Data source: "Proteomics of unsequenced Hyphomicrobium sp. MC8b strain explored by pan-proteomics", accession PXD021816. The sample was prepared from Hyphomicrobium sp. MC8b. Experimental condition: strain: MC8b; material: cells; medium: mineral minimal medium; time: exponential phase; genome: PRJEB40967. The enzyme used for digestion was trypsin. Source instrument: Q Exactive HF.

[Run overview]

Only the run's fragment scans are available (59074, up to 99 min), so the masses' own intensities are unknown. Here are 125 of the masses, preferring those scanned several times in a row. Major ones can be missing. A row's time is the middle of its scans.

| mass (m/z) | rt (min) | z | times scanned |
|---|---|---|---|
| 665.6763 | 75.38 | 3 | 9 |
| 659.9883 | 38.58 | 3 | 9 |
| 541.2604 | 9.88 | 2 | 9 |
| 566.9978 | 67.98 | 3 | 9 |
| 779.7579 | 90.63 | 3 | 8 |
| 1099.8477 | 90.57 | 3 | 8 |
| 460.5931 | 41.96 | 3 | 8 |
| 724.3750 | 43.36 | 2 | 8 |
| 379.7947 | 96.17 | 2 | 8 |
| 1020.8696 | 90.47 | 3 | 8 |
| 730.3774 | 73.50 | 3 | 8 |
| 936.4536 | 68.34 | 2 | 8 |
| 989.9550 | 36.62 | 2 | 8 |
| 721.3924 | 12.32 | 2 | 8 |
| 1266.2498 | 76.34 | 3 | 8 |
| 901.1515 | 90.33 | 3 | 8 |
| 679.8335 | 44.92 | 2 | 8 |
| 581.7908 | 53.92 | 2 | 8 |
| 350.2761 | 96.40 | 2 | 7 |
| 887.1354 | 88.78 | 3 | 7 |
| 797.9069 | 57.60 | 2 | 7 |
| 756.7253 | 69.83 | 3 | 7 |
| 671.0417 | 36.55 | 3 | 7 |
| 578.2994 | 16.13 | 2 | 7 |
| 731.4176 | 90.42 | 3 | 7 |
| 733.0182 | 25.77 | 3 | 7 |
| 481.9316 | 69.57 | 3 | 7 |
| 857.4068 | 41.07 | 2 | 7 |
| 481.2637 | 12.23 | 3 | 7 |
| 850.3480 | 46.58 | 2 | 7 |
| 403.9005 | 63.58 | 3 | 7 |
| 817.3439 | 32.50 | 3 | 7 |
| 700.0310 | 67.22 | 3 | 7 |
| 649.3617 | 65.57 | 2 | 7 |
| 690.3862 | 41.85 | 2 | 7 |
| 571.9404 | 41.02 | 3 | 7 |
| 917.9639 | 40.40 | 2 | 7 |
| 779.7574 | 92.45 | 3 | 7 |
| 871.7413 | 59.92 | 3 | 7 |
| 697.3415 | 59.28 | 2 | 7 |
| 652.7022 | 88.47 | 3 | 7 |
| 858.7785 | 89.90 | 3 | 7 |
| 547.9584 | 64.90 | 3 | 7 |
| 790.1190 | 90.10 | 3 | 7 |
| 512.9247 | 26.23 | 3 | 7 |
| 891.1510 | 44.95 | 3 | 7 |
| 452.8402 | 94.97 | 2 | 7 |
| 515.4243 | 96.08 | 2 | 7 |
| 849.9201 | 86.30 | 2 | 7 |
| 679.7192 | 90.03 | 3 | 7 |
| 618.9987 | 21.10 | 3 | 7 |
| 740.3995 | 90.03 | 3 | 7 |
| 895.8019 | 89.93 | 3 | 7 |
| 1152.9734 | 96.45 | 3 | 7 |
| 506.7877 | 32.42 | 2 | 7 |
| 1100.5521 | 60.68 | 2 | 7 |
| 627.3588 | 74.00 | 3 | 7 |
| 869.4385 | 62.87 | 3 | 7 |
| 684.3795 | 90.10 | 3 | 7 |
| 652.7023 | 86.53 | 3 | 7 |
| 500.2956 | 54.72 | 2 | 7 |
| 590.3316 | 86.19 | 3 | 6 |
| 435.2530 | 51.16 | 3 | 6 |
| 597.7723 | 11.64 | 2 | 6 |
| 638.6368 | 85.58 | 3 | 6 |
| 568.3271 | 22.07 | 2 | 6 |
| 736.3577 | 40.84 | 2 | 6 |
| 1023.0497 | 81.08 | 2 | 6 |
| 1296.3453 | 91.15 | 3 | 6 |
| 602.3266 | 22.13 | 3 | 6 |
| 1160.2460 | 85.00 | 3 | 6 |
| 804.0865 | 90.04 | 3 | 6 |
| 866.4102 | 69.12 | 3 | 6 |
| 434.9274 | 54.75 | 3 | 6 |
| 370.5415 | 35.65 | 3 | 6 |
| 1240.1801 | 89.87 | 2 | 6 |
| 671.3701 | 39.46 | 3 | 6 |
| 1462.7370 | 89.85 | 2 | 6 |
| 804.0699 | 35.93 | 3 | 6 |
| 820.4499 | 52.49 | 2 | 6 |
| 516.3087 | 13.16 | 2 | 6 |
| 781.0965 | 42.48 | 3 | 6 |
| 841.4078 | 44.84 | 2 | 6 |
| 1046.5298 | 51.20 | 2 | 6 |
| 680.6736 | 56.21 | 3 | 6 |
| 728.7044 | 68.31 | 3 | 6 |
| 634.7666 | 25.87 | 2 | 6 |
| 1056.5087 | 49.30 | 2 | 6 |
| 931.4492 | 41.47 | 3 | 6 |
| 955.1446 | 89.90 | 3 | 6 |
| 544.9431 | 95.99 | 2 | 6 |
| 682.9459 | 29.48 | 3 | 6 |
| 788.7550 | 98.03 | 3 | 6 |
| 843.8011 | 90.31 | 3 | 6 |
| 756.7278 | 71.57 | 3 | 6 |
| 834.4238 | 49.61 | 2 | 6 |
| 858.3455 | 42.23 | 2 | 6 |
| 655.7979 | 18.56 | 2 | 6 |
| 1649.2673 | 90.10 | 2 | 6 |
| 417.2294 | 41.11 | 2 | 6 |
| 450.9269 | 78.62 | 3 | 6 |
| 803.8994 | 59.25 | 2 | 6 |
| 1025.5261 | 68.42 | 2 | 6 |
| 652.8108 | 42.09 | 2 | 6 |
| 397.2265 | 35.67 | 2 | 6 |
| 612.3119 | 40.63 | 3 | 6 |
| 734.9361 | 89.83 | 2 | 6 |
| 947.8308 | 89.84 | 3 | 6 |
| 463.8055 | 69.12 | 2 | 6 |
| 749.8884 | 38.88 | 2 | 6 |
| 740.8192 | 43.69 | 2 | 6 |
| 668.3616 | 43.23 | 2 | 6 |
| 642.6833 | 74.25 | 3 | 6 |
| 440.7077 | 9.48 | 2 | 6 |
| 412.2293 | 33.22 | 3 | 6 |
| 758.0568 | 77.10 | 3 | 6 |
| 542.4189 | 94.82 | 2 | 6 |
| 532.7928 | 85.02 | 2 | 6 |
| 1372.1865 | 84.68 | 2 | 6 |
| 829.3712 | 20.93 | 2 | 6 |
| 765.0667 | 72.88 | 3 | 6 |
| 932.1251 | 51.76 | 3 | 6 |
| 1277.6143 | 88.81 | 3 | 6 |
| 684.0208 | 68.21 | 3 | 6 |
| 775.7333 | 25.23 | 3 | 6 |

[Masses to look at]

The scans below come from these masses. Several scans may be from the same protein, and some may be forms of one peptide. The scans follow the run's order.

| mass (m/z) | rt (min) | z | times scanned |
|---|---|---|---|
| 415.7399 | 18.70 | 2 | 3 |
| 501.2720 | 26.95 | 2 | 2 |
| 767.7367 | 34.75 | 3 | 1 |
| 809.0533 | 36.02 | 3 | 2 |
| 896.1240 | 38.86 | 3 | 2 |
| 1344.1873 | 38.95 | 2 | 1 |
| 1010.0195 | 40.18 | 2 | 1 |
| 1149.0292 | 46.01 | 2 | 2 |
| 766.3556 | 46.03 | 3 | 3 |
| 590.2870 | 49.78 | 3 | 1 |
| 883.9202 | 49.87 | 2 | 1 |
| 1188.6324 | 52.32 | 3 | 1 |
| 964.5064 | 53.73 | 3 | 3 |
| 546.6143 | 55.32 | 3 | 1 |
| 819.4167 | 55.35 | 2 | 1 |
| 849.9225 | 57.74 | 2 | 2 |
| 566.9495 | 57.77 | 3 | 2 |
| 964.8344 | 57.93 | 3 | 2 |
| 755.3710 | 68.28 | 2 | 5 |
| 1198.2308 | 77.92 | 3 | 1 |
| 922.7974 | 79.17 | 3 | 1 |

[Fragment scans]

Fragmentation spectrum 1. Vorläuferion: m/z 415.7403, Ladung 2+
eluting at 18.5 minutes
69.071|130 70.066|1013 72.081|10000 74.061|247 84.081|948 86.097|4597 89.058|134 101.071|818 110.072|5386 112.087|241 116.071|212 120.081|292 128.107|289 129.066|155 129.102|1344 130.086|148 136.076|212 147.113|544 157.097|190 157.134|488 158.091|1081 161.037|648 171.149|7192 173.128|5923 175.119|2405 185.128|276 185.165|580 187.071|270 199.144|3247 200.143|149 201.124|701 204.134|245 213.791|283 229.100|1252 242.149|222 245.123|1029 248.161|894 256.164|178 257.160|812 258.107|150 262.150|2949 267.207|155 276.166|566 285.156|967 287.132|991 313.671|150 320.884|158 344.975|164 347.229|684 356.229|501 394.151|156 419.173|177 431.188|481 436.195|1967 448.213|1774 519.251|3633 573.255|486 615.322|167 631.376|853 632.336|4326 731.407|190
Plausible peptides:
  VVIAGESR 0.99
From: Methionine adenosyltransferase (SAMN04488557_3453, A0A1I7NTQ4, Hyphomicrobium facile)
Peaks accounted for:
72.08 → Imm-V
171.15 → a2
86.10 → Imm-L/I
632.34 → y6
519.25 → y5
199.14 → b2
262.15 → y2
175.12 → y1
448.21 → y4
158.09 → y1-NH3
245.12 → y2-NH3
101.07 → int AG-CO
157.13 → int IA-CO
431.19 → y4-NH3
185.13 → int IA
187.07 → int GE
112.09 → Imm-R-NH3
242.15 → int IAG
731.41 → y7
129.07 → int AG
258.11 → int AGE

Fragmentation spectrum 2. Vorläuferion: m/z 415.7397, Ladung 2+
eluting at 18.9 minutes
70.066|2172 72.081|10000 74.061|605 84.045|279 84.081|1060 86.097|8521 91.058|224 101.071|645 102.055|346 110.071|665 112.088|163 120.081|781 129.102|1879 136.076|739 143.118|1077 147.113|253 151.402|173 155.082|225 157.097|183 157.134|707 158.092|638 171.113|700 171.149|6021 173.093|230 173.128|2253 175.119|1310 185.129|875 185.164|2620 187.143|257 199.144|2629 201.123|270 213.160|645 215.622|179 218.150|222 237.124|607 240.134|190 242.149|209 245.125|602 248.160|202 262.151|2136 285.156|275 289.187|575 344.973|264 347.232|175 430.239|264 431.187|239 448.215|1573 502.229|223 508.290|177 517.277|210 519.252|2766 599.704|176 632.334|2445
The same precursor as scan 1 and at about the same time. Shared peaks include that scan's b2, y1, y2, y4, y5 and y6.
Plausible peptides:
  VVIAGESR 0.98
From: Methionine adenosyltransferase (SAMN04488557_3453, A0A1I7NTQ4, Hyphomicrobium facile)
Peaks accounted for:
72.08 → Imm-V
86.10 → Imm-L/I
171.15 → a2
519.25 → y5
199.14 → b2
185.16 → int VI-CO
632.33 → y6
262.15 → y2
448.22 → y4
175.12 → y1
185.13 → int IA
157.13 → int IA-CO
213.16 → int VI
158.09 → y1-NH3
245.13 → y2-NH3
102.06 → Imm-E
84.05 → Imm-E-H2O
431.19 → y4-NH3
502.23 → y5-NH3
242.15 → int IAG
112.09 → Imm-R-NH3

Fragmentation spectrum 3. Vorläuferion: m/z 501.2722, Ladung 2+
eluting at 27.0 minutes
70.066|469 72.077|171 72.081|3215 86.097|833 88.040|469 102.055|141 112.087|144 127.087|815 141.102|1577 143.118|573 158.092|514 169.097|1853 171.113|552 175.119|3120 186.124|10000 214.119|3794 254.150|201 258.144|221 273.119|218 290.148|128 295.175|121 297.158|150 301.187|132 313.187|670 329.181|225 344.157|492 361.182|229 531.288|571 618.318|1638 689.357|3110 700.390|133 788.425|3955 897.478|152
Plausible peptides:
  NVVASGIADR 0.99
From: Methionine adenosyltransferase (SAMN04488557_3453, A0A1I7NTQ4, Hyphomicrobium facile)
Peaks accounted for:
186.12 → a2
788.43 → y8
214.12 → b2
72.08 → Imm-V
175.12 → y1
689.36 → y7
618.32 → y6
86.10 → Imm-L/I
313.19 → b3
143.12 → int VA-CO
531.29 → y5
171.11 → int VA
158.09 → y1-NH3
344.16 → y3-NH3
88.04 → Imm-D
361.18 → y3
329.18 → int ASGI
258.14 → int VAS
273.12 → y2-NH3
112.09 → Imm-R-NH3
290.15 → y2
295.18 → b3-H2O

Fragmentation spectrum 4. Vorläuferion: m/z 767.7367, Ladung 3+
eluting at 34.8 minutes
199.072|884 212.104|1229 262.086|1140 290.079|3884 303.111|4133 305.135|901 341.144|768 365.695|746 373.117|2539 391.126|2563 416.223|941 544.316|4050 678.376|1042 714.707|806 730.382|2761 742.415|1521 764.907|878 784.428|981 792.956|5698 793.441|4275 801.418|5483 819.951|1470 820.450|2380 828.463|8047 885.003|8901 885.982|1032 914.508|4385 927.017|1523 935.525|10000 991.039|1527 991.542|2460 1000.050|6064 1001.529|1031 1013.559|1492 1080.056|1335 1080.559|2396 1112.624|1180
Plausible peptides:
  AAC[Carbamidomethyl]ETLATTNRVVIAGESRGPK 0.99
From: Methionine adenosyltransferase (SAMN04488557_3453, A0A1I7NTQ4, Hyphomicrobium facile)
Peaks accounted for:
935.53 → y18²⁺
885.00 → y17²⁺
828.46 → y16²⁺
1000.05 → y19²⁺
792.96 → y15²⁺
801.42 → y8
914.51 → y9
303.11 → b3
544.32 → y5
290.08 → int C[Carbamidomethyl]E
730.38 → y7
391.13 → int C[Carbamidomethyl]ET
373.12 → int C[Carbamidomethyl]ET-H2O
991.54 → y19-NH3²⁺
1080.56 → y20²⁺+i
820.45 → y16-NH3²⁺+i
991.04 → y19-H2O²⁺
927.02 → y18-NH3²⁺
742.42 → y14²⁺
1013.56 → y10
819.95 → y16-NH3²⁺
1080.06 → y20²⁺
1112.62 → y11
262.09 → int C[Carbamidomethyl]E-CO
784.43 → y15-NH3²⁺
365.70 → y7²⁺

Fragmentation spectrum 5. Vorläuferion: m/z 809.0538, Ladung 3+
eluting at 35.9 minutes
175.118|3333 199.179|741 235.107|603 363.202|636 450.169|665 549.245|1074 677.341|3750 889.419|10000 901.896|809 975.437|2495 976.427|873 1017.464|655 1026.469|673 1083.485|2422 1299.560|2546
Plausible peptides:
  KSFLFTSESVSEGHPDKVC[Carbamidomethyl]DR 0.99
From: Methionine adenosyltransferase (SAMN04488557_3453, A0A1I7NTQ4, Hyphomicrobium facile)
Peaks accounted for:
889.42 → y7
677.34 → y5
175.12 → y1
1299.56 → y11
975.44 → y17²⁺
1083.49 → y9
549.25 → y4
901.90 → y16²⁺
1026.47 → y8
450.17 → y3
363.20 → b3
235.11 → int SF

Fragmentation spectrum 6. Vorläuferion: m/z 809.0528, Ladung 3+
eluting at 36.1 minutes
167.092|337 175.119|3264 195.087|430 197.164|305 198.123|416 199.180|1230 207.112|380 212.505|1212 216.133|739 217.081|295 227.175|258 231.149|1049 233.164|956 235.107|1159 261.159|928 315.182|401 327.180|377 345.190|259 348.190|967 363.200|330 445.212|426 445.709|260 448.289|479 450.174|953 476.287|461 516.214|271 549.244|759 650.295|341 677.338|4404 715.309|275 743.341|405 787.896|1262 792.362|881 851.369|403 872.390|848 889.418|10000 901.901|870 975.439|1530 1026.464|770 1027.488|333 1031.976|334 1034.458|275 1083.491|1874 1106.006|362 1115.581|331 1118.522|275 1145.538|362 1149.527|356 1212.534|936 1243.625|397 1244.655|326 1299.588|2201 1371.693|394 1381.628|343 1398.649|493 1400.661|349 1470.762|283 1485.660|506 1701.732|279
Same precursor as scan 5 and at about the same time. The peaks in common include scan 5's y4, y5, y7, y8, y9, y11, y16²⁺ and y17²⁺.
Plausible peptides:
  KSFLFTSESVSEGHPDKVC[Carbamidomethyl]DR 0.99
From: Methionine adenosyltransferase (SAMN04488557_3453, A0A1I7NTQ4, Hyphomicrobium facile)
Peaks accounted for:
889.42 → y7
677.34 → y5
175.12 → y1
1299.59 → y11
1083.49 → y9
975.44 → y17²⁺
235.11 → int SF
348.19 → int SFL
233.16 → int FL-CO
450.17 → y3
1212.53 → y10
261.16 → int FL
792.36 → y6
901.90 → y16²⁺
872.39 → y7-NH3
1026.46 → y8
549.24 → y4
216.13 → b2
1485.66 → y13
1398.65 → y12
448.29 → a4
476.29 → b4
195.09 → int GH
445.21 → y7²⁺
198.12 → b2-H2O
743.34 → y13²⁺
851.37 → y15²⁺
207.11 → int SF-CO
1381.63 → y12-NH3
650.30 → y11²⁺
167.09 → int GH-CO
1031.98 → y18²⁺
363.20 → b3
217.08 → y3-NH3²⁺
1701.73 → y15
715.31 → int PDKVC[Carbamidomethyl]D
345.19 → b3-H2O

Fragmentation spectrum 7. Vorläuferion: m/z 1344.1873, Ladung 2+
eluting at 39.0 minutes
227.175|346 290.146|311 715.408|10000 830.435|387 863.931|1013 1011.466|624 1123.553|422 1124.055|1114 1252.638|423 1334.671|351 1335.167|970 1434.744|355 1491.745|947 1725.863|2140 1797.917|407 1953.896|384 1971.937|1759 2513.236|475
Plausible peptides:
  IIVDTYGGAAPHGGGAFSGKDPTKVDR via the M+1 peak 0.90
From: Methionine adenosyltransferase (SAMN04488557_3453, A0A1I7NTQ4, Hyphomicrobium facile)
Peaks accounted for:
715.41 → y6
1725.86 → y17
1971.94 → b21
1124.06 → y23²⁺+i
1335.17 → parent-NH3²⁺
1491.75 → y15
1252.64 → b13
1123.55 → y23²⁺
830.44 → y7
1434.74 → y14
1334.67 → parent-H2O²⁺
227.18 → b2
290.15 → y2

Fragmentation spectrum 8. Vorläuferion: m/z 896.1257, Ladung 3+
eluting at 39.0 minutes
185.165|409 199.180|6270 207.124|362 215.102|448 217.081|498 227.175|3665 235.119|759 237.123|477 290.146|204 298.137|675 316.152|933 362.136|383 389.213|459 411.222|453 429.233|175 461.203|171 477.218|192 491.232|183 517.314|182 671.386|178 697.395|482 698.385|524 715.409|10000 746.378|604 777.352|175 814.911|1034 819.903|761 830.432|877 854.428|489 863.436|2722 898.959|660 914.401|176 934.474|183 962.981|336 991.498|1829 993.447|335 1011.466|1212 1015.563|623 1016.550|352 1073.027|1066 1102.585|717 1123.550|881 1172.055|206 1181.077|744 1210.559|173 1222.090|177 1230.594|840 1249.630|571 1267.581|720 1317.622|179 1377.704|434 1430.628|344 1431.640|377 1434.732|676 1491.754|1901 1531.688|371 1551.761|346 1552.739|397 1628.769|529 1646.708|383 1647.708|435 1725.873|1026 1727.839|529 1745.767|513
Plausible peptides:
  IIVDTYGGAAPHGGGAFSGKDPTKVDR 0.99
From: Methionine adenosyltransferase (SAMN04488557_3453, A0A1I7NTQ4, Hyphomicrobium facile)
Peaks accounted for:
715.41 → y6
199.18 → a2
227.18 → b2
863.44 → y17²⁺
1491.75 → y15
991.50 → y21²⁺
1073.03 → y22²⁺
814.91 → y16²⁺
1725.87 → y17
316.15 → int VDT
1123.55 → y23²⁺
830.43 → y7
1230.59 → y25²⁺
235.12 → int PH
1181.08 → y24²⁺
1102.59 → y10
1434.73 → y14
298.14 → int VDT-H2O
898.96 → y18²⁺
1015.56 → y9
746.38 → y15²⁺
698.39 → y6-NH3
217.08 → int DT
854.43 → y17-H2O²⁺
697.40 → y6-H2O
389.21 → y3
215.10 → int VD
1377.70 → y13
207.12 → int PH-CO
962.98 → y20²⁺
1172.06 → y24-H2O²⁺
290.15 → y2
477.22 → int PHGGGA
934.47 → y19²⁺
517.31 → y4
1222.09 → y25-NH3²⁺
429.23 → int IVDT

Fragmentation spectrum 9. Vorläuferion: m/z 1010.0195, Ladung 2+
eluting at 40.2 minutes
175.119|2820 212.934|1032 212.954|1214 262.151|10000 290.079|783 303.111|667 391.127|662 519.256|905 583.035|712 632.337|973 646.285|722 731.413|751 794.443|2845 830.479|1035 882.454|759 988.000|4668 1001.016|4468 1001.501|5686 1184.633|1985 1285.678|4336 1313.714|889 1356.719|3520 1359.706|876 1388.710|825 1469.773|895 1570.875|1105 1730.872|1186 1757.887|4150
Relative to scan 4, the neutral mass is about 282.16 Da lighter. The peaks in common include that scan's b3. Shifted by that mass, divided by the ion's charge: scan 4's y5 to 262.15 (y2 here), y8 to 519.26 (y5 here), y9 to 632.34 (y6 here), y11 to 830.48 (y8 here), y18²⁺ to 794.44 (y15²⁺ here).
Plausible peptides:
  AAC[Carbamidomethyl]ETLATTNRVVIAGESR 0.99
From: Methionine adenosyltransferase (SAMN04488557_3453, A0A1I7NTQ4, Hyphomicrobium facile)
Peaks accounted for:
262.15 → y2
1001.50 → parent-NH3²⁺
1001.02 → parent-H2O²⁺
1285.68 → y12-NH3
1757.89 → b17
1356.72 → y13-NH3
794.44 → y15²⁺
175.12 → y1
1184.63 → y11-NH3
1570.88 → y15-NH3
830.48 → y8
632.34 → y6
519.26 → y5
290.08 → int C[Carbamidomethyl]E
731.41 → y7
646.29 → b6
303.11 → b3
391.13 → int C[Carbamidomethyl]ET

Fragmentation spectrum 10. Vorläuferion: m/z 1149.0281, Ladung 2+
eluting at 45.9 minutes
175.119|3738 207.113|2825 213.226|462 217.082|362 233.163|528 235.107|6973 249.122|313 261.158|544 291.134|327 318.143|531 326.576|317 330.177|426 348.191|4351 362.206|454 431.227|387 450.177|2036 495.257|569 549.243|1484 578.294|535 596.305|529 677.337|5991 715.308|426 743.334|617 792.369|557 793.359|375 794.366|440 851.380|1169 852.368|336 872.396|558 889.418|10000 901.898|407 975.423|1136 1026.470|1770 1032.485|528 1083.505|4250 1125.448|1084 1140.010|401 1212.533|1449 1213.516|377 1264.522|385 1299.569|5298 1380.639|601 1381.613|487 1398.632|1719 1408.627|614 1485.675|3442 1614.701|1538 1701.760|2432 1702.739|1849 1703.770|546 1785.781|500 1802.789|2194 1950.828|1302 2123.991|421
Against scan 6, this peptide measures about 128.09 Da lighter. Recurring here: that scan's y11, y12, y13, y13²⁺, y15, y15²⁺, y16²⁺ and y17²⁺. Shifted by that mass: that scan's b3 to 235.11 (b2 here), b4 to 348.19 (b3 here).
Plausible peptides:
  SFLFTSESVSEGHPDKVC[Carbamidomethyl]DR 0.99
From: Methionine adenosyltransferase (SAMN04488557_3453, A0A1I7NTQ4, Hyphomicrobium facile)
Peaks accounted for:
889.42 → y7
235.11 → b2
677.34 → y5
1299.57 → y11
348.19 → b3
1083.51 → y9
175.12 → y1
1485.68 → y13
207.11 → a2
1701.76 → y15
1802.79 → y16
450.18 → y3
1026.47 → y8
1398.63 → y12
1614.70 → y14
549.24 → y4
1212.53 → y10
851.38 → y15²⁺
975.42 → y17²⁺
743.33 → y13²⁺
1408.63 → b13
1380.64 → y12-H2O
495.26 → b4
872.40 → y7-NH3
792.37 → y6
261.16 → int FL
578.29 → b5-H2O
596.31 → b5
233.16 → int FL-CO
1785.78 → y16-NH3
1381.61 → y12-NH3
362.21 → int LFT
794.37 → b7-H2O
715.31 → int PDKVC[Carbamidomethyl]D
330.18 → b3-H2O
901.90 → y16²⁺
1140.01 → parent-H2O²⁺
217.08 → int SE
249.12 → int FT

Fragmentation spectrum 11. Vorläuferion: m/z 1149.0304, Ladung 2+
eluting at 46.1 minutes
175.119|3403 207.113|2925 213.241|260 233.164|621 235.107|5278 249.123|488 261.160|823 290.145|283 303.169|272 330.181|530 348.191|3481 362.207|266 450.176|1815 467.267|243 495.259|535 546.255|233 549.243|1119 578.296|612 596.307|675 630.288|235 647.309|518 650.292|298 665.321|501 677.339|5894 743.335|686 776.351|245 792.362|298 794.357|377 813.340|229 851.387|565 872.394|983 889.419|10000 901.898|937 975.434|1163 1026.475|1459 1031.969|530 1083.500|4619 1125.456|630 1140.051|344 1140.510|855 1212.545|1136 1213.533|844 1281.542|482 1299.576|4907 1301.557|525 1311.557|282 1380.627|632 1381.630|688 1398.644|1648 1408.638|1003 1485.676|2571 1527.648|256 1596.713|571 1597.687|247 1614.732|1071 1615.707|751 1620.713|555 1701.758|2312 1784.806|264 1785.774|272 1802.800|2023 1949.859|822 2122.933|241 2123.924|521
Same precursor as scan 10 and at about the same time. Recurring here: scan 10's y13, y13²⁺, y14, y15, y15²⁺, y16, y16²⁺ and y17²⁺.
Plausible peptides:
  SFLFTSESVSEGHPDKVC[Carbamidomethyl]DR 0.99
From: Methionine adenosyltransferase (SAMN04488557_3453, A0A1I7NTQ4, Hyphomicrobium facile)
Peaks accounted for:
889.42 → y7
677.34 → y5
235.11 → b2
1299.58 → y11
1083.50 → y9
348.19 → b3
175.12 → y1
207.11 → a2
1485.68 → y13
1701.76 → y15
1802.80 → y16
450.18 → y3
1398.64 → y12
1026.48 → y8
975.43 → y17²⁺
1212.55 → y10
549.24 → y4
1614.73 → y14
1408.64 → b13
872.39 → y7-NH3
901.90 → y16²⁺
1140.51 → parent-NH3²⁺
261.16 → int FL
1949.86 → y17
1381.63 → y12-NH3
743.34 → y13²⁺
596.31 → b5
1380.63 → y12-H2O
233.16 → int FL-CO
578.30 → b5-H2O
1596.71 → y14-H2O
851.39 → y15²⁺
1620.71 → b15
495.26 → b4
330.18 → b3-H2O
1031.97 → y18²⁺
2123.92 → b19+i
665.32 → b6-H2O
249.12 → int FT
650.29 → y11²⁺
792.36 → y6
290.15 → y2
1785.77 → y16-NH3
362.21 → int LFT
1597.69 → y14-NH3
467.27 → a4
2122.93 → b19

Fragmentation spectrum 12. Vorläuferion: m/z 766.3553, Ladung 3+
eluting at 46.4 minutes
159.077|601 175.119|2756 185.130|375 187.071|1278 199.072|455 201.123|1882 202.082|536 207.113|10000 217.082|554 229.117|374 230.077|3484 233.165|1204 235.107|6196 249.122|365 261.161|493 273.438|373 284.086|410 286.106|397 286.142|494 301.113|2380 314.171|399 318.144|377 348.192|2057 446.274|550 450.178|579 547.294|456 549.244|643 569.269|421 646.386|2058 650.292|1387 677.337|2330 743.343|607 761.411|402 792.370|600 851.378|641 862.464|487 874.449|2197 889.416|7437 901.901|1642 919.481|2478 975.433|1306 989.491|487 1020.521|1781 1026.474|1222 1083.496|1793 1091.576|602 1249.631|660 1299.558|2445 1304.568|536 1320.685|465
Same neutral mass as scan 11, at another charge and at about the same time. Recurring here: that scan's y8, y9, y11, y11²⁺, y13²⁺, y15²⁺, y16²⁺ and y17²⁺.
Plausible peptides:
  SFLFTSESVSEGHPDKVC[Carbamidomethyl]DR 0.99
From: Methionine adenosyltransferase (SAMN04488557_3453, A0A1I7NTQ4, Hyphomicrobium facile)
Peaks accounted for:
207.11 → a2
889.42 → y7
235.11 → b2
175.12 → y1
1299.56 → y11
677.34 → y5
348.19 → b3
1083.50 → y9
901.90 → y16²⁺
650.29 → y11²⁺
975.43 → y17²⁺
187.07 → int EG
1026.47 → y8
233.17 → int FL-CO
549.24 → y4
851.38 → y15²⁺
743.34 → y13²⁺
159.08 → int EG-CO
792.37 → y6
450.18 → y3
217.08 → y3-NH3²⁺
261.16 → int FL
249.12 → int FT

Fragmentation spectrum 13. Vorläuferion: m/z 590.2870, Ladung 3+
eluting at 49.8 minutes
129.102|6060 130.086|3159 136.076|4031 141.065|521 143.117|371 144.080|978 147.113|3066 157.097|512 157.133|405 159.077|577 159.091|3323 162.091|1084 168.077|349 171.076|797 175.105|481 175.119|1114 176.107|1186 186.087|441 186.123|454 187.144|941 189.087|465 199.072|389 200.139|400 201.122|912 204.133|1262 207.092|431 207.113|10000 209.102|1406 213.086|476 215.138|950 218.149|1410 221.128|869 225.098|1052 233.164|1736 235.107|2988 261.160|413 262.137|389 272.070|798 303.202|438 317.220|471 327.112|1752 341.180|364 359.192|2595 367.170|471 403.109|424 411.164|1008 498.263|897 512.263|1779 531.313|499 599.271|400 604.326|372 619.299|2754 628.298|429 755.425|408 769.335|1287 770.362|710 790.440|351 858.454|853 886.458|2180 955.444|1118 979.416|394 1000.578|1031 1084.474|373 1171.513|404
Plausible peptides:
  SFLFTSESVSEGHPDK via the M+2 peak 0.90
From: Methionine adenosyltransferase (SAMN04488557_3453, A0A1I7NTQ4, Hyphomicrobium facile)
Peaks accounted for:
207.11 → a2
129.10 → y1-H2O
130.09 → y1-NH3
147.11 → y1
235.11 → b2
359.19 → y3
769.34 → y7
955.44 → y9
1171.51 → y11
262.14 → y2
1084.47 → y10
341.18 → y3-H2O

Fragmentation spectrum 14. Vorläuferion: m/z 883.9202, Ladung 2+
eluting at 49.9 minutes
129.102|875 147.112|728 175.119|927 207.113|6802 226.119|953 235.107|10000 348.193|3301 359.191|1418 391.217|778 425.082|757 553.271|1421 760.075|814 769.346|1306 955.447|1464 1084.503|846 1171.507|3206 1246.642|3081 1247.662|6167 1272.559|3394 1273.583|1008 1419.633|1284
Against scan 10, this peptide measures about 530.22 Da lighter. Recurring here: that scan's b2 and b3. Shifted by that mass: that scan's y11 to 769.35 (y7 here), y13 to 955.45 (y9 here), y16 to 1272.56 (y12 here).
Plausible peptides:
  SFLFTSESVSEGHPDK 0.90
From: Methionine adenosyltransferase (SAMN04488557_3453, A0A1I7NTQ4, Hyphomicrobium facile)
Peaks accounted for:
235.11 → b2
207.11 → a2
1272.56 → y12
348.19 → b3
1171.51 → y11
955.45 → y9
553.27 → y5
359.19 → y3
769.35 → y7
1419.63 → y13
129.10 → y1-H2O
147.11 → y1

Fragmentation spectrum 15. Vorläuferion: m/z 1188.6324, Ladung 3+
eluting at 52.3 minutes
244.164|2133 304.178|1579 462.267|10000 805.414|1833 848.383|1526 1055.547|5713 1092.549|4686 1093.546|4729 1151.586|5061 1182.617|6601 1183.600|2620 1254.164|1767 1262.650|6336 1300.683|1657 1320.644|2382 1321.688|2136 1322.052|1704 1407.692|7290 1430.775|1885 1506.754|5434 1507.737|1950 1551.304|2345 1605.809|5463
Plausible peptides:
  SQVTVRYENGKPVGVTQIVVSHQHIVEDLSSR via the M+2 peak 0.80
  another sequence or form 0.20
From: Methionine adenosyltransferase (SAMN04488557_3453, A0A1I7NTQ4, Hyphomicrobium facile), if the peptide is right
Peaks accounted for:
462.27 → y4
1407.69 → y12
1262.65 → b11
1055.55 → y9
1605.81 → y14
1506.75 → y13
1183.60 → y10
1320.64 → y11
805.41 → y7
1254.16 → b23²⁺

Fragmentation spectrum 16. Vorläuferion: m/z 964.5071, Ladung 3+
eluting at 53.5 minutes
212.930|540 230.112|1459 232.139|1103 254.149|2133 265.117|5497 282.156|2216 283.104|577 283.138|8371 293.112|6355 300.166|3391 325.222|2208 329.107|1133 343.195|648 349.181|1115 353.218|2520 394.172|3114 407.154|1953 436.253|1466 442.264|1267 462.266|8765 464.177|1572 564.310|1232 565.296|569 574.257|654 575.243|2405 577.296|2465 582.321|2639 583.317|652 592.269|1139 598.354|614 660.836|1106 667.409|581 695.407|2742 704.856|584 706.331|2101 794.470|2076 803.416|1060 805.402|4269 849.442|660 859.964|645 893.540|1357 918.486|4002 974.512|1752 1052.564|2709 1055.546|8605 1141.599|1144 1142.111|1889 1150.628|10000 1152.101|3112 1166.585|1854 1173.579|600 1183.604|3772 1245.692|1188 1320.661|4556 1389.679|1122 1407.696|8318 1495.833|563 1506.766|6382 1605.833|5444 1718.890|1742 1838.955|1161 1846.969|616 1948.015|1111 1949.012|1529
Plausible peptides:
  YENGKPVGVTQIVVSHQHIVEDLSSR 0.99
From: Methionine adenosyltransferase (SAMN04488557_3453, A0A1I7NTQ4, Hyphomicrobium facile)
Peaks accounted for:
1150.63 → y21²⁺
462.27 → y4
1055.55 → y9
1407.70 → y12
1506.77 → y13
293.11 → b2
265.12 → a2
1605.83 → y14
1320.66 → y11
805.40 → y7
918.49 → y8
1183.60 → y10
300.17 → int NGK
1052.56 → y19²⁺
582.32 → int PVGVTQ
353.22 → int PVGV
577.30 → y5
575.24 → b5-NH3
325.22 → int KPV
254.15 → int PVG
706.33 → y6
407.15 → b3
1142.11 → y21-NH3²⁺
1166.59 → y10-NH3
974.51 → y17²⁺
464.18 → b4
1949.01 → y17+i
230.11 → int TQ
442.26 → int VTQI
1141.60 → y21-H2O²⁺
592.27 → b5
1389.68 → y12-H2O
349.18 → y3
1948.02 → y17
660.84 → y11²⁺
803.42 → y14²⁺
574.26 → b5-H2O
343.20 → int TQI
859.96 → y15²⁺
1846.97 → y16
1173.58 → b11

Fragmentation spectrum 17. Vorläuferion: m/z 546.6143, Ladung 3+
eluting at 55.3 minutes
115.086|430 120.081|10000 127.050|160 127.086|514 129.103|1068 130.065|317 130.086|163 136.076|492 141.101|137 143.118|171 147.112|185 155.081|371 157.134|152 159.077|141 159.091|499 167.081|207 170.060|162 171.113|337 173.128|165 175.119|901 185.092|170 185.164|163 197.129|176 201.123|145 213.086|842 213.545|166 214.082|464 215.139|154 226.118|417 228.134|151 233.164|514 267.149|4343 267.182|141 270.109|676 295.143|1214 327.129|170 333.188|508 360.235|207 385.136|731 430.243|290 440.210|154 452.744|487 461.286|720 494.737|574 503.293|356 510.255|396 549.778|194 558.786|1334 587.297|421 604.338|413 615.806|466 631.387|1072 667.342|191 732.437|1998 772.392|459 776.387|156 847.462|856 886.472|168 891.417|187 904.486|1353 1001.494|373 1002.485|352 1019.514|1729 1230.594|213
Plausible peptides:
  FFIGGPDGDTGLTGRK 0.99
From: Methionine adenosyltransferase (SAMN04488557_3453, A0A1I7NTQ4, Hyphomicrobium facile)
Peaks accounted for:
120.08 → Imm-F
267.15 → a2
732.44 → y7
1019.51 → y10
904.49 → y9
558.79 → y11²⁺
295.14 → b2
631.39 → y6
129.10 → y1-H2O
847.46 → y8
213.09 → int PD
385.14 → int PDGD
461.29 → y4
270.11 → int GPD
127.09 → int GP-CO
452.74 → y9²⁺
615.81 → y13²⁺
587.30 → y12²⁺
510.26 → y10²⁺
1001.49 → y10-H2O
155.08 → int GP
1002.49 → y10-NH3
171.11 → int IG
1230.59 → y13
360.24 → y3
549.78 → y11-H2O²⁺
147.11 → y1
197.13 → int LT-H2O
143.12 → int IG-CO
327.13 → int GGPD
185.09 → int PD-CO
886.47 → y9-H2O
130.09 → y1-NH3
215.14 → int LT
228.13 → int IGG
159.08 → int TG

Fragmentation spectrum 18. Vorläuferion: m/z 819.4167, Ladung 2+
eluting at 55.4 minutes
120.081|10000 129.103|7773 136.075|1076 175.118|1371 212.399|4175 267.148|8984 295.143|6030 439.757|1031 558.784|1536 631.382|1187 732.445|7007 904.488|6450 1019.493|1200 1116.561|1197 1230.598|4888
Same neutral mass as scan 17, in a different charge state and at about the same time. Shared peaks include scan 17's b2, y6, y7, y9, y10, y11²⁺ and y13.
Plausible peptides:
  FFIGGPDGDTGLTGRK 0.90
From: Methionine adenosyltransferase (SAMN04488557_3453, A0A1I7NTQ4, Hyphomicrobium facile)
Peaks accounted for:
120.08 → Imm-F
267.15 → a2
129.10 → y1-H2O
732.45 → y7
904.49 → y9
295.14 → b2
1230.60 → y13
558.78 → y11²⁺
1019.49 → y10
1116.56 → y11
631.38 → y6

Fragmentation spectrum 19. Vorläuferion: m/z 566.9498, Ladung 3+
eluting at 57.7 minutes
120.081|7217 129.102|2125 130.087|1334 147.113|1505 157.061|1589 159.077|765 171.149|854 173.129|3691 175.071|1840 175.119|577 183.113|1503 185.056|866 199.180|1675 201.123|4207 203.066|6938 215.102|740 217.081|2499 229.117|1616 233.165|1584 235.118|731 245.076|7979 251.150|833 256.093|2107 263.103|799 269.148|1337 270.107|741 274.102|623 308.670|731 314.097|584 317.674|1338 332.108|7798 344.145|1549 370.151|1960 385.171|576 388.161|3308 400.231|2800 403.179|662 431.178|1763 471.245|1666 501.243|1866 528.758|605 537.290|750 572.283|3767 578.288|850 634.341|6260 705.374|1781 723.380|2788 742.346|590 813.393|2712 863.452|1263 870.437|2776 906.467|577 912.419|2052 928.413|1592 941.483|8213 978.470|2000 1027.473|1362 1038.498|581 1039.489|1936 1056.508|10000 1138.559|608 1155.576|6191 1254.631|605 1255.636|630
Plausible peptides:
  ISDEVVDAFYREGAK 0.99
From: Methionine adenosyltransferase (SAMN04488557_3453, A0A1I7NTQ4, Hyphomicrobium facile)
Peaks accounted for:
1056.51 → y9
941.48 → y8
332.11 → int SDE
120.08 → Imm-F
1155.58 → y10
201.12 → b2
173.13 → a2
723.38 → y6
129.10 → y1-H2O
1039.49 → y9-NH3
431.18 → int SDEV
471.25 → y8²⁺
344.15 → int DEV
147.11 → y1
183.11 → b2-H2O
130.09 → y1-NH3
578.29 → y10²⁺
1138.56 → y10-NH3
528.76 → y9²⁺
314.10 → int SDE-H2O
1038.50 → y9-H2O

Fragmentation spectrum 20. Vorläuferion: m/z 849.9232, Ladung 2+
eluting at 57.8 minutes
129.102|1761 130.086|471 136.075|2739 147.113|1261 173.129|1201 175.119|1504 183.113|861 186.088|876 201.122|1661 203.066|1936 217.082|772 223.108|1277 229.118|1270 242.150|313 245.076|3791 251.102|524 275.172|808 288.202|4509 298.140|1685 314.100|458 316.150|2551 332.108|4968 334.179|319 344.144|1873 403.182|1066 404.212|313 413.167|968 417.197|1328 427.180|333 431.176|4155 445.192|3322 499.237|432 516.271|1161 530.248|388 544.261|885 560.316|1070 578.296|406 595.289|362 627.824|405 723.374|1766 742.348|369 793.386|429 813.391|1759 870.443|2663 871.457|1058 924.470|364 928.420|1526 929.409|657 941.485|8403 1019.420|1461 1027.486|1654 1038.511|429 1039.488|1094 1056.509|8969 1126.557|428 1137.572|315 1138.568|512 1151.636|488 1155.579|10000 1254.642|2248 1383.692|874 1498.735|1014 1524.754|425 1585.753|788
Same neutral mass as scan 19, at another charge and at about the same time. The peaks in common include scan 19's b2, y1, y6, y8, y9, y10 and y10²⁺.
Plausible peptides:
  ISDEVVDAFYREGAK 0.99
From: Methionine adenosyltransferase (SAMN04488557_3453, A0A1I7NTQ4, Hyphomicrobium facile)
Peaks accounted for:
1155.58 → y10
1056.51 → y9
941.49 → y8
332.11 → int SDE
431.18 → int SDEV
245.08 → int DE
445.19 → b4
136.08 → Imm-Y
870.44 → y7
316.15 → b3
1254.64 → y11
203.07 → int SD
344.14 → int DEV
723.37 → y6
129.10 → y1-H2O
298.14 → b3-H2O
201.12 → b2
417.20 → a4
229.12 → int EV
147.11 → y1
173.13 → a2
1039.49 → y9-NH3
560.32 → y5
1498.74 → y13
544.26 → b5
1383.69 → y12
183.11 → b2-H2O
275.17 → y3
1585.75 → y14
217.08 → int DE-CO
1138.57 → y10-NH3
130.09 → y1-NH3
314.10 → int SDE-H2O
793.39 → y14²⁺
1038.51 → y9-H2O
578.30 → y10²⁺
627.82 → y11²⁺
924.47 → y8-NH3
427.18 → b4-H2O
1137.57 → y10-H2O
404.21 → y4

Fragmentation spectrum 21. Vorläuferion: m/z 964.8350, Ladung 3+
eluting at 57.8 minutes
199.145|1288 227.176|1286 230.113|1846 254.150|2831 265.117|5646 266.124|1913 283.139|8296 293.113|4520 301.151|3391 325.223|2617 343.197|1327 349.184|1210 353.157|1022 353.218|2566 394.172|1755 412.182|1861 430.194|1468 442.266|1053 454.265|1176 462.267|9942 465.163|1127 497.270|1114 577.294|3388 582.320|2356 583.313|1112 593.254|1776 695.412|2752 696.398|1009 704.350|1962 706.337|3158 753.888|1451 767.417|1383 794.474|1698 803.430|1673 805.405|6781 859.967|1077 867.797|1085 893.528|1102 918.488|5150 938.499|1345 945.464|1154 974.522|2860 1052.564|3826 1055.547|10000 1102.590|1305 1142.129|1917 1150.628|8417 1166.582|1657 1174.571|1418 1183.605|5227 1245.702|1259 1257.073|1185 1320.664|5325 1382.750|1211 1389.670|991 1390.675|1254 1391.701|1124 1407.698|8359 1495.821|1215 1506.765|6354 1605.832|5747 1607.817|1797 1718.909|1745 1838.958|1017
Compared with scan 16, the neutral mass is about 0.98 Da heavier. Shared peaks include that scan's y12, y13, y14, y14²⁺, y15²⁺, y17²⁺, y19²⁺ and y21²⁺. Shifted by that mass: that scan's b4 to 465.16, b5 to 593.25, b11 to 1174.57.
Plausible peptides:
  YEN[Deamidated]GKPVGVTQIVVSHQHIVEDLSSR 0.95
From: Methionine adenosyltransferase (SAMN04488557_3453, A0A1I7NTQ4, Hyphomicrobium facile)
Peaks accounted for:
1055.55 → y9
462.27 → y4
1150.63 → y21²⁺
1407.70 → y12
805.41 → y7
1506.77 → y13
1605.83 → y14
265.12 → a2
1320.66 → y11
1183.61 → y10
918.49 → y8
293.11 → b2
1052.56 → y19²⁺
301.15 → int N[Deamidated]GK
577.29 → y5
706.34 → y6
974.52 → y17²⁺
254.15 → int PVG
325.22 → int KPV
353.22 → int PVGV
582.32 → int PVGVTQ
704.35 → y12²⁺
266.12 → int HQ
230.11 → int TQ
593.25 → b5
1718.91 → y15
803.43 → y14²⁺
1166.58 → y10-NH3
430.19 → int EN[Deamidated]GK
753.89 → y13²⁺
1174.57 → b11
343.20 → int TQI
199.15 → int VV
1390.68 → y12-NH3
349.18 → y3
454.27 → int PVGVT
945.46 → b9
465.16 → b4
859.97 → y15²⁺
442.27 → int VTQI
353.16 → int SHQ
1389.67 → y12-H2O

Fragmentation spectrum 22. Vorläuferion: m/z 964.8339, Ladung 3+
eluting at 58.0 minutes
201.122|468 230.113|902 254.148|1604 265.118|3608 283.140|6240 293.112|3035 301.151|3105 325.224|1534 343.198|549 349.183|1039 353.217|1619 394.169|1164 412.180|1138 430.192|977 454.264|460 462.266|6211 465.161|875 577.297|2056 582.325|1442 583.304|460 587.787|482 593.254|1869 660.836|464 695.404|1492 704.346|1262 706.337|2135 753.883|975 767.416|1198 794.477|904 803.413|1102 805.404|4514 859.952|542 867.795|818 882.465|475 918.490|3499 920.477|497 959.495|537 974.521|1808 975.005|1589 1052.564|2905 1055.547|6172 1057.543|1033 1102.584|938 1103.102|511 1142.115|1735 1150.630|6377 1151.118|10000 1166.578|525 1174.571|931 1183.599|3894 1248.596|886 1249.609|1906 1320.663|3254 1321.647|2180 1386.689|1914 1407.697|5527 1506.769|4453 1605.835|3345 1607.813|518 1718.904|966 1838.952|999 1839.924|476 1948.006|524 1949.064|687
Same precursor as scan 21 and at about the same time. Recurring here: that scan's y13²⁺, y14, y14²⁺, y15, y15²⁺, y17²⁺, y19²⁺ and y21²⁺.
Plausible peptides:
  YEN[Deamidated]GKPVGVTQIVVSHQHIVEDLSSR 0.95
From: Methionine adenosyltransferase (SAMN04488557_3453, A0A1I7NTQ4, Hyphomicrobium facile)
Peaks accounted for:
1150.63 → y21²⁺
462.27 → y4
1055.55 → y9
1407.70 → y12
805.40 → y7
1506.77 → y13
1183.60 → y10
265.12 → a2
918.49 → y8
1605.84 → y14
1320.66 → y11
301.15 → int N[Deamidated]GK
293.11 → b2
1052.56 → y19²⁺
706.34 → y6
577.30 → y5
593.25 → b5
974.52 → y17²⁺
1142.12 → y21-NH3²⁺
353.22 → int PVGV
254.15 → int PVG
325.22 → int KPV
582.33 → int PVGVTQ
704.35 → y12²⁺
803.41 → y14²⁺
349.18 → y3
430.19 → int EN[Deamidated]GK
753.88 → y13²⁺
1718.90 → y15
1174.57 → b11
230.11 → int TQ
465.16 → b4
343.20 → int TQI
859.95 → y15²⁺
1166.58 → y10-NH3
1948.01 → y17
587.79 → b11²⁺
201.12 → int VT
660.84 → y11²⁺
454.26 → int PVGVT
583.30 → y10-H2O²⁺

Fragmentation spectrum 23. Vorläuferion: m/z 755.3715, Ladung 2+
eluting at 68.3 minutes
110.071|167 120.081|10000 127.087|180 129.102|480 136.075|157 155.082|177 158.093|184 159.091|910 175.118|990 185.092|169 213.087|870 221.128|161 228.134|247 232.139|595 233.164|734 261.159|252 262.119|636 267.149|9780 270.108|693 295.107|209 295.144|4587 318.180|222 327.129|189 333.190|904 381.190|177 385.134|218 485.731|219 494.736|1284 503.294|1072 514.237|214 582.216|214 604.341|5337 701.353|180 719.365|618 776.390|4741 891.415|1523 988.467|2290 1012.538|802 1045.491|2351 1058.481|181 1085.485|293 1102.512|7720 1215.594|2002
Relative to scan 18, this peptide measures about 128.09 Da lighter. Shared peaks include that scan's b2. Shifted by that mass: scan 18's y6 to 503.29 (y5 here), y7 to 604.34 (y6 here), y9 to 776.39 (y8 here), y10 to 891.42 (y9 here), y11 to 988.47 (y10 here).
Plausible peptides:
  FFIGGPDGDTGLTGR 0.99
From: Methionine adenosyltransferase (SAMN04488557_3453, A0A1I7NTQ4, Hyphomicrobium facile)
Peaks accounted for:
120.08 → Imm-F
267.15 → a2
1102.51 → y12
604.34 → y6
776.39 → y8
295.14 → b2
1045.49 → y11
988.47 → y10
1215.59 → y13
891.42 → y9
494.74 → y10²⁺
503.29 → y5
175.12 → y1
333.19 → y3
213.09 → int PD
233.16 → int FI-CO
270.11 → int GPD
719.37 → y7
232.14 → y2
1085.49 → y12-NH3
261.16 → int FI
228.13 → int IGG
318.18 → int FIG
485.73 → y10-H2O²⁺
385.13 → int PDGD
514.24 → y11-H2O²⁺
327.13 → int GGPD
158.09 → y1-NH3
701.35 → y7-H2O
127.09 → int GP-CO
155.08 → int GP
185.09 → int PD-CO

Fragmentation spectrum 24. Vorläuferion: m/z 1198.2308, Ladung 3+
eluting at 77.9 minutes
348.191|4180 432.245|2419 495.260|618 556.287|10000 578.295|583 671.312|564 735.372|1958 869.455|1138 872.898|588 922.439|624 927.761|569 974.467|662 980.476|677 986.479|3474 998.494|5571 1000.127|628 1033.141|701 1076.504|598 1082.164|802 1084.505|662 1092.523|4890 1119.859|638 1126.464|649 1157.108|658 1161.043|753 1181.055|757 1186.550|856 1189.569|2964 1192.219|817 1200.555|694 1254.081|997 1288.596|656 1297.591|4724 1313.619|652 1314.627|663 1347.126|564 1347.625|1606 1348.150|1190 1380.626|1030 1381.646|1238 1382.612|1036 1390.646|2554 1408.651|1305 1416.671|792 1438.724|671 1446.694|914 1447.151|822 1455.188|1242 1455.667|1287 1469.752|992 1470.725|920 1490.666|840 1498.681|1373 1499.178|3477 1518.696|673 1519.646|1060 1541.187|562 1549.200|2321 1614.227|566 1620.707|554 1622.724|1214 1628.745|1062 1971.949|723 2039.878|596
Plausible peptides:
  SFLFTSESVSEGHPDKVC[Carbamidomethyl]DRISDEVVDAFYR via the M+1 peak 0.99
From: Methionine adenosyltransferase (SAMN04488557_3453, A0A1I7NTQ4, Hyphomicrobium facile)
Peaks accounted for:
556.29 → y4
998.49 → b9
1092.52 → y18²⁺
1297.59 → b23²⁺
348.19 → b3
1499.18 → y26²⁺+i
986.48 → y16²⁺
1189.57 → y20²⁺
1390.65 → y24²⁺
1549.20 → y27²⁺
735.37 → y12²⁺
1347.63 → y23²⁺+i
1498.68 → y26²⁺
1408.65 → b13
1455.19 → y25²⁺
1381.65 → y24-H2O²⁺
1622.72 → y28²⁺
869.46 → y7
1254.08 → y21²⁺
1469.75 → y12
1192.22 → parent-NH3³⁺
1082.16 → y28³⁺
1181.06 → y20-NH3²⁺
1161.04 → y19²⁺
1971.95 → y16
1200.56 → y10
980.48 → b9-H2O
1518.70 → b27²⁺
1314.63 → y11+i
1288.60 → b23-H2O²⁺
1313.62 → y11
1119.86 → y29³⁺
922.44 → y15²⁺
495.26 → b4
872.90 → y14²⁺
578.30 → b5-H2O
1614.23 → y28-NH3²⁺
671.31 → y5
1347.13 → y23²⁺
1620.71 → b15

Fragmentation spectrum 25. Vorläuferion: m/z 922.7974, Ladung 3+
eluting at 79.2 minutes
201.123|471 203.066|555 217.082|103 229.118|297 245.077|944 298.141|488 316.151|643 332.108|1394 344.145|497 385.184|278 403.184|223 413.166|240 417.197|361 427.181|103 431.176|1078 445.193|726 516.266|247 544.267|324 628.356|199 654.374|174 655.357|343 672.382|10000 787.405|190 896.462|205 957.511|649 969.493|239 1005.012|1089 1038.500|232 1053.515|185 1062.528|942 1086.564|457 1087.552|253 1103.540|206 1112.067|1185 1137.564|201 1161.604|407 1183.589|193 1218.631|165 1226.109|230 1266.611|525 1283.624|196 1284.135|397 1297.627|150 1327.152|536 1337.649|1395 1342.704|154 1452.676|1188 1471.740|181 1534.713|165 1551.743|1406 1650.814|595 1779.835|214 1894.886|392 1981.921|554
Relative to scan 20, this peptide measures about 1067.54 Da heavier. Recurring here: that scan's b2, b3, b4 and b5. Moved by the same mass, divided by the ion's charge: scan 20's y3 to 1342.70 (y12 here), y4 to 1471.74 (y13 here), y10²⁺ to 1112.07 (y19²⁺ here), y11²⁺ to 1161.60 (y20²⁺ here), y14²⁺ to 1327.15 (y23²⁺ here).
Plausible peptides:
  ISDEVVDAFYREGAKEGLDPWSIR[Methyl] 0.80
  another sequence or form 0.20
From: Methionine adenosyltransferase (SAMN04488557_3453, A0A1I7NTQ4, Hyphomicrobium facile), if the peptide is right
Peaks accounted for:
672.38 → y5
332.11 → int SDE
1112.07 → y19²⁺
1005.01 → y17²⁺
431.18 → int SDEV
245.08 → int DE
1062.53 → y18²⁺
445.19 → b4
957.51 → y8
316.15 → b3
203.07 → int SD
1327.15 → y23²⁺
344.15 → int DEV
298.14 → b3-H2O
201.12 → b2
1086.56 → y9
1161.60 → y20²⁺
1284.14 → y22²⁺+i
417.20 → a4
655.36 → y5-NH3
544.27 → b5
229.12 → int EV
516.27 → a5
969.49 → y16²⁺
1226.11 → y21²⁺
1103.54 → y19-NH3²⁺
1283.62 → y22²⁺
787.41 → y6
1053.52 → y18-H2O²⁺
1471.74 → y13
654.37 → y5-H2O
1534.71 → b14-H2O
1342.70 → y12
427.18 → b4-H2O
217.08 → int DE-CO

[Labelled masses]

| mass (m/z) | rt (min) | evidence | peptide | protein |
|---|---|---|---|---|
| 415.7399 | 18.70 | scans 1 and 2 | VVIAGESR | Methionine adenosyltransferase (A0A1I7NTQ4) |
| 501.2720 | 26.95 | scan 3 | NVVASGIADR | Methionine adenosyltransferase (A0A1I7NTQ4) |
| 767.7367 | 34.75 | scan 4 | AAC[Carbamidomethyl]ETLATTNRVVIAGESRGPK | Methionine adenosyltransferase (A0A1I7NTQ4) |
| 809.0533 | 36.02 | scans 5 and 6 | KSFLFTSESVSEGHPDKVC[Carbamidomethyl]DR | Methionine adenosyltransferase (A0A1I7NTQ4) |
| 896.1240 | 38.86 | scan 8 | IIVDTYGGAAPHGGGAFSGKDPTKVDR | Methionine adenosyltransferase (A0A1I7NTQ4) |
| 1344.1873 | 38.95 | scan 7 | IIVDTYGGAAPHGGGAFSGKDPTKVDR via the M+1 peak | Methionine adenosyltransferase (A0A1I7NTQ4) |
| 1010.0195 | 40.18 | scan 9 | AAC[Carbamidomethyl]ETLATTNRVVIAGESR | Methionine adenosyltransferase (A0A1I7NTQ4) |
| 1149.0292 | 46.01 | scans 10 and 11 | SFLFTSESVSEGHPDKVC[Carbamidomethyl]DR | Methionine adenosyltransferase (A0A1I7NTQ4) |
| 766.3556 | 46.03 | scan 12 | SFLFTSESVSEGHPDKVC[Carbamidomethyl]DR | Methionine adenosyltransferase (A0A1I7NTQ4) |
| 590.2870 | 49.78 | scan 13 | SFLFTSESVSEGHPDK via the M+2 peak | Methionine adenosyltransferase (A0A1I7NTQ4) |
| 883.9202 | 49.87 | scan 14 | SFLFTSESVSEGHPDK | Methionine adenosyltransferase (A0A1I7NTQ4) |
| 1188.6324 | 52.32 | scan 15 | SQVTVRYENGKPVGVTQIVVSHQHIVEDLSSR via the M+2 peak (uncertain) | Methionine adenosyltransferase (A0A1I7NTQ4), if the peptide is right |
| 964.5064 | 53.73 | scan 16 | YENGKPVGVTQIVVSHQHIVEDLSSR | Methionine adenosyltransferase (A0A1I7NTQ4) |
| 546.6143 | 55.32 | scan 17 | FFIGGPDGDTGLTGRK | Methionine adenosyltransferase (A0A1I7NTQ4) |
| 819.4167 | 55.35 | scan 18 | FFIGGPDGDTGLTGRK | Methionine adenosyltransferase (A0A1I7NTQ4) |
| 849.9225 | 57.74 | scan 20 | ISDEVVDAFYREGAK | Methionine adenosyltransferase (A0A1I7NTQ4) |
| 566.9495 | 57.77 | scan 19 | ISDEVVDAFYREGAK | Methionine adenosyltransferase (A0A1I7NTQ4) |
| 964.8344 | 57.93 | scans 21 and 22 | YEN[Deamidated]GKPVGVTQIVVSHQHIVEDLSSR | Methionine adenosyltransferase (A0A1I7NTQ4) |
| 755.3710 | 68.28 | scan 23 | FFIGGPDGDTGLTGR | Methionine adenosyltransferase (A0A1I7NTQ4) |
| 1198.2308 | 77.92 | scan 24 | SFLFTSESVSEGHPDKVC[Carbamidomethyl]DRISDEVVDAFYR via the M+1 peak | Methionine adenosyltransferase (A0A1I7NTQ4) |
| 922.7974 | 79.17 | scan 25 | ISDEVVDAFYREGAKEGLDPWSIR[Methyl] (uncertain) | Methionine adenosyltransferase (A0A1I7NTQ4), if the peptide is right |

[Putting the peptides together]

- Scans 1, 2, 3, 4, 5, 6, 7, 8, 9, 10, 11, 12, 13, 14, 16, 17, 18, 19, 20, 21, 22, 23 and 24: 13 peptides of Methionine adenosyltransferase (SAMN04488557_3453, A0A1I7NTQ4, Hyphomicrobium facile). These scans cover residues 4-39, 49-70, 187-212, 245-287 and 299-308 of its 401 residues. Scans 15 and 25 may belong here too.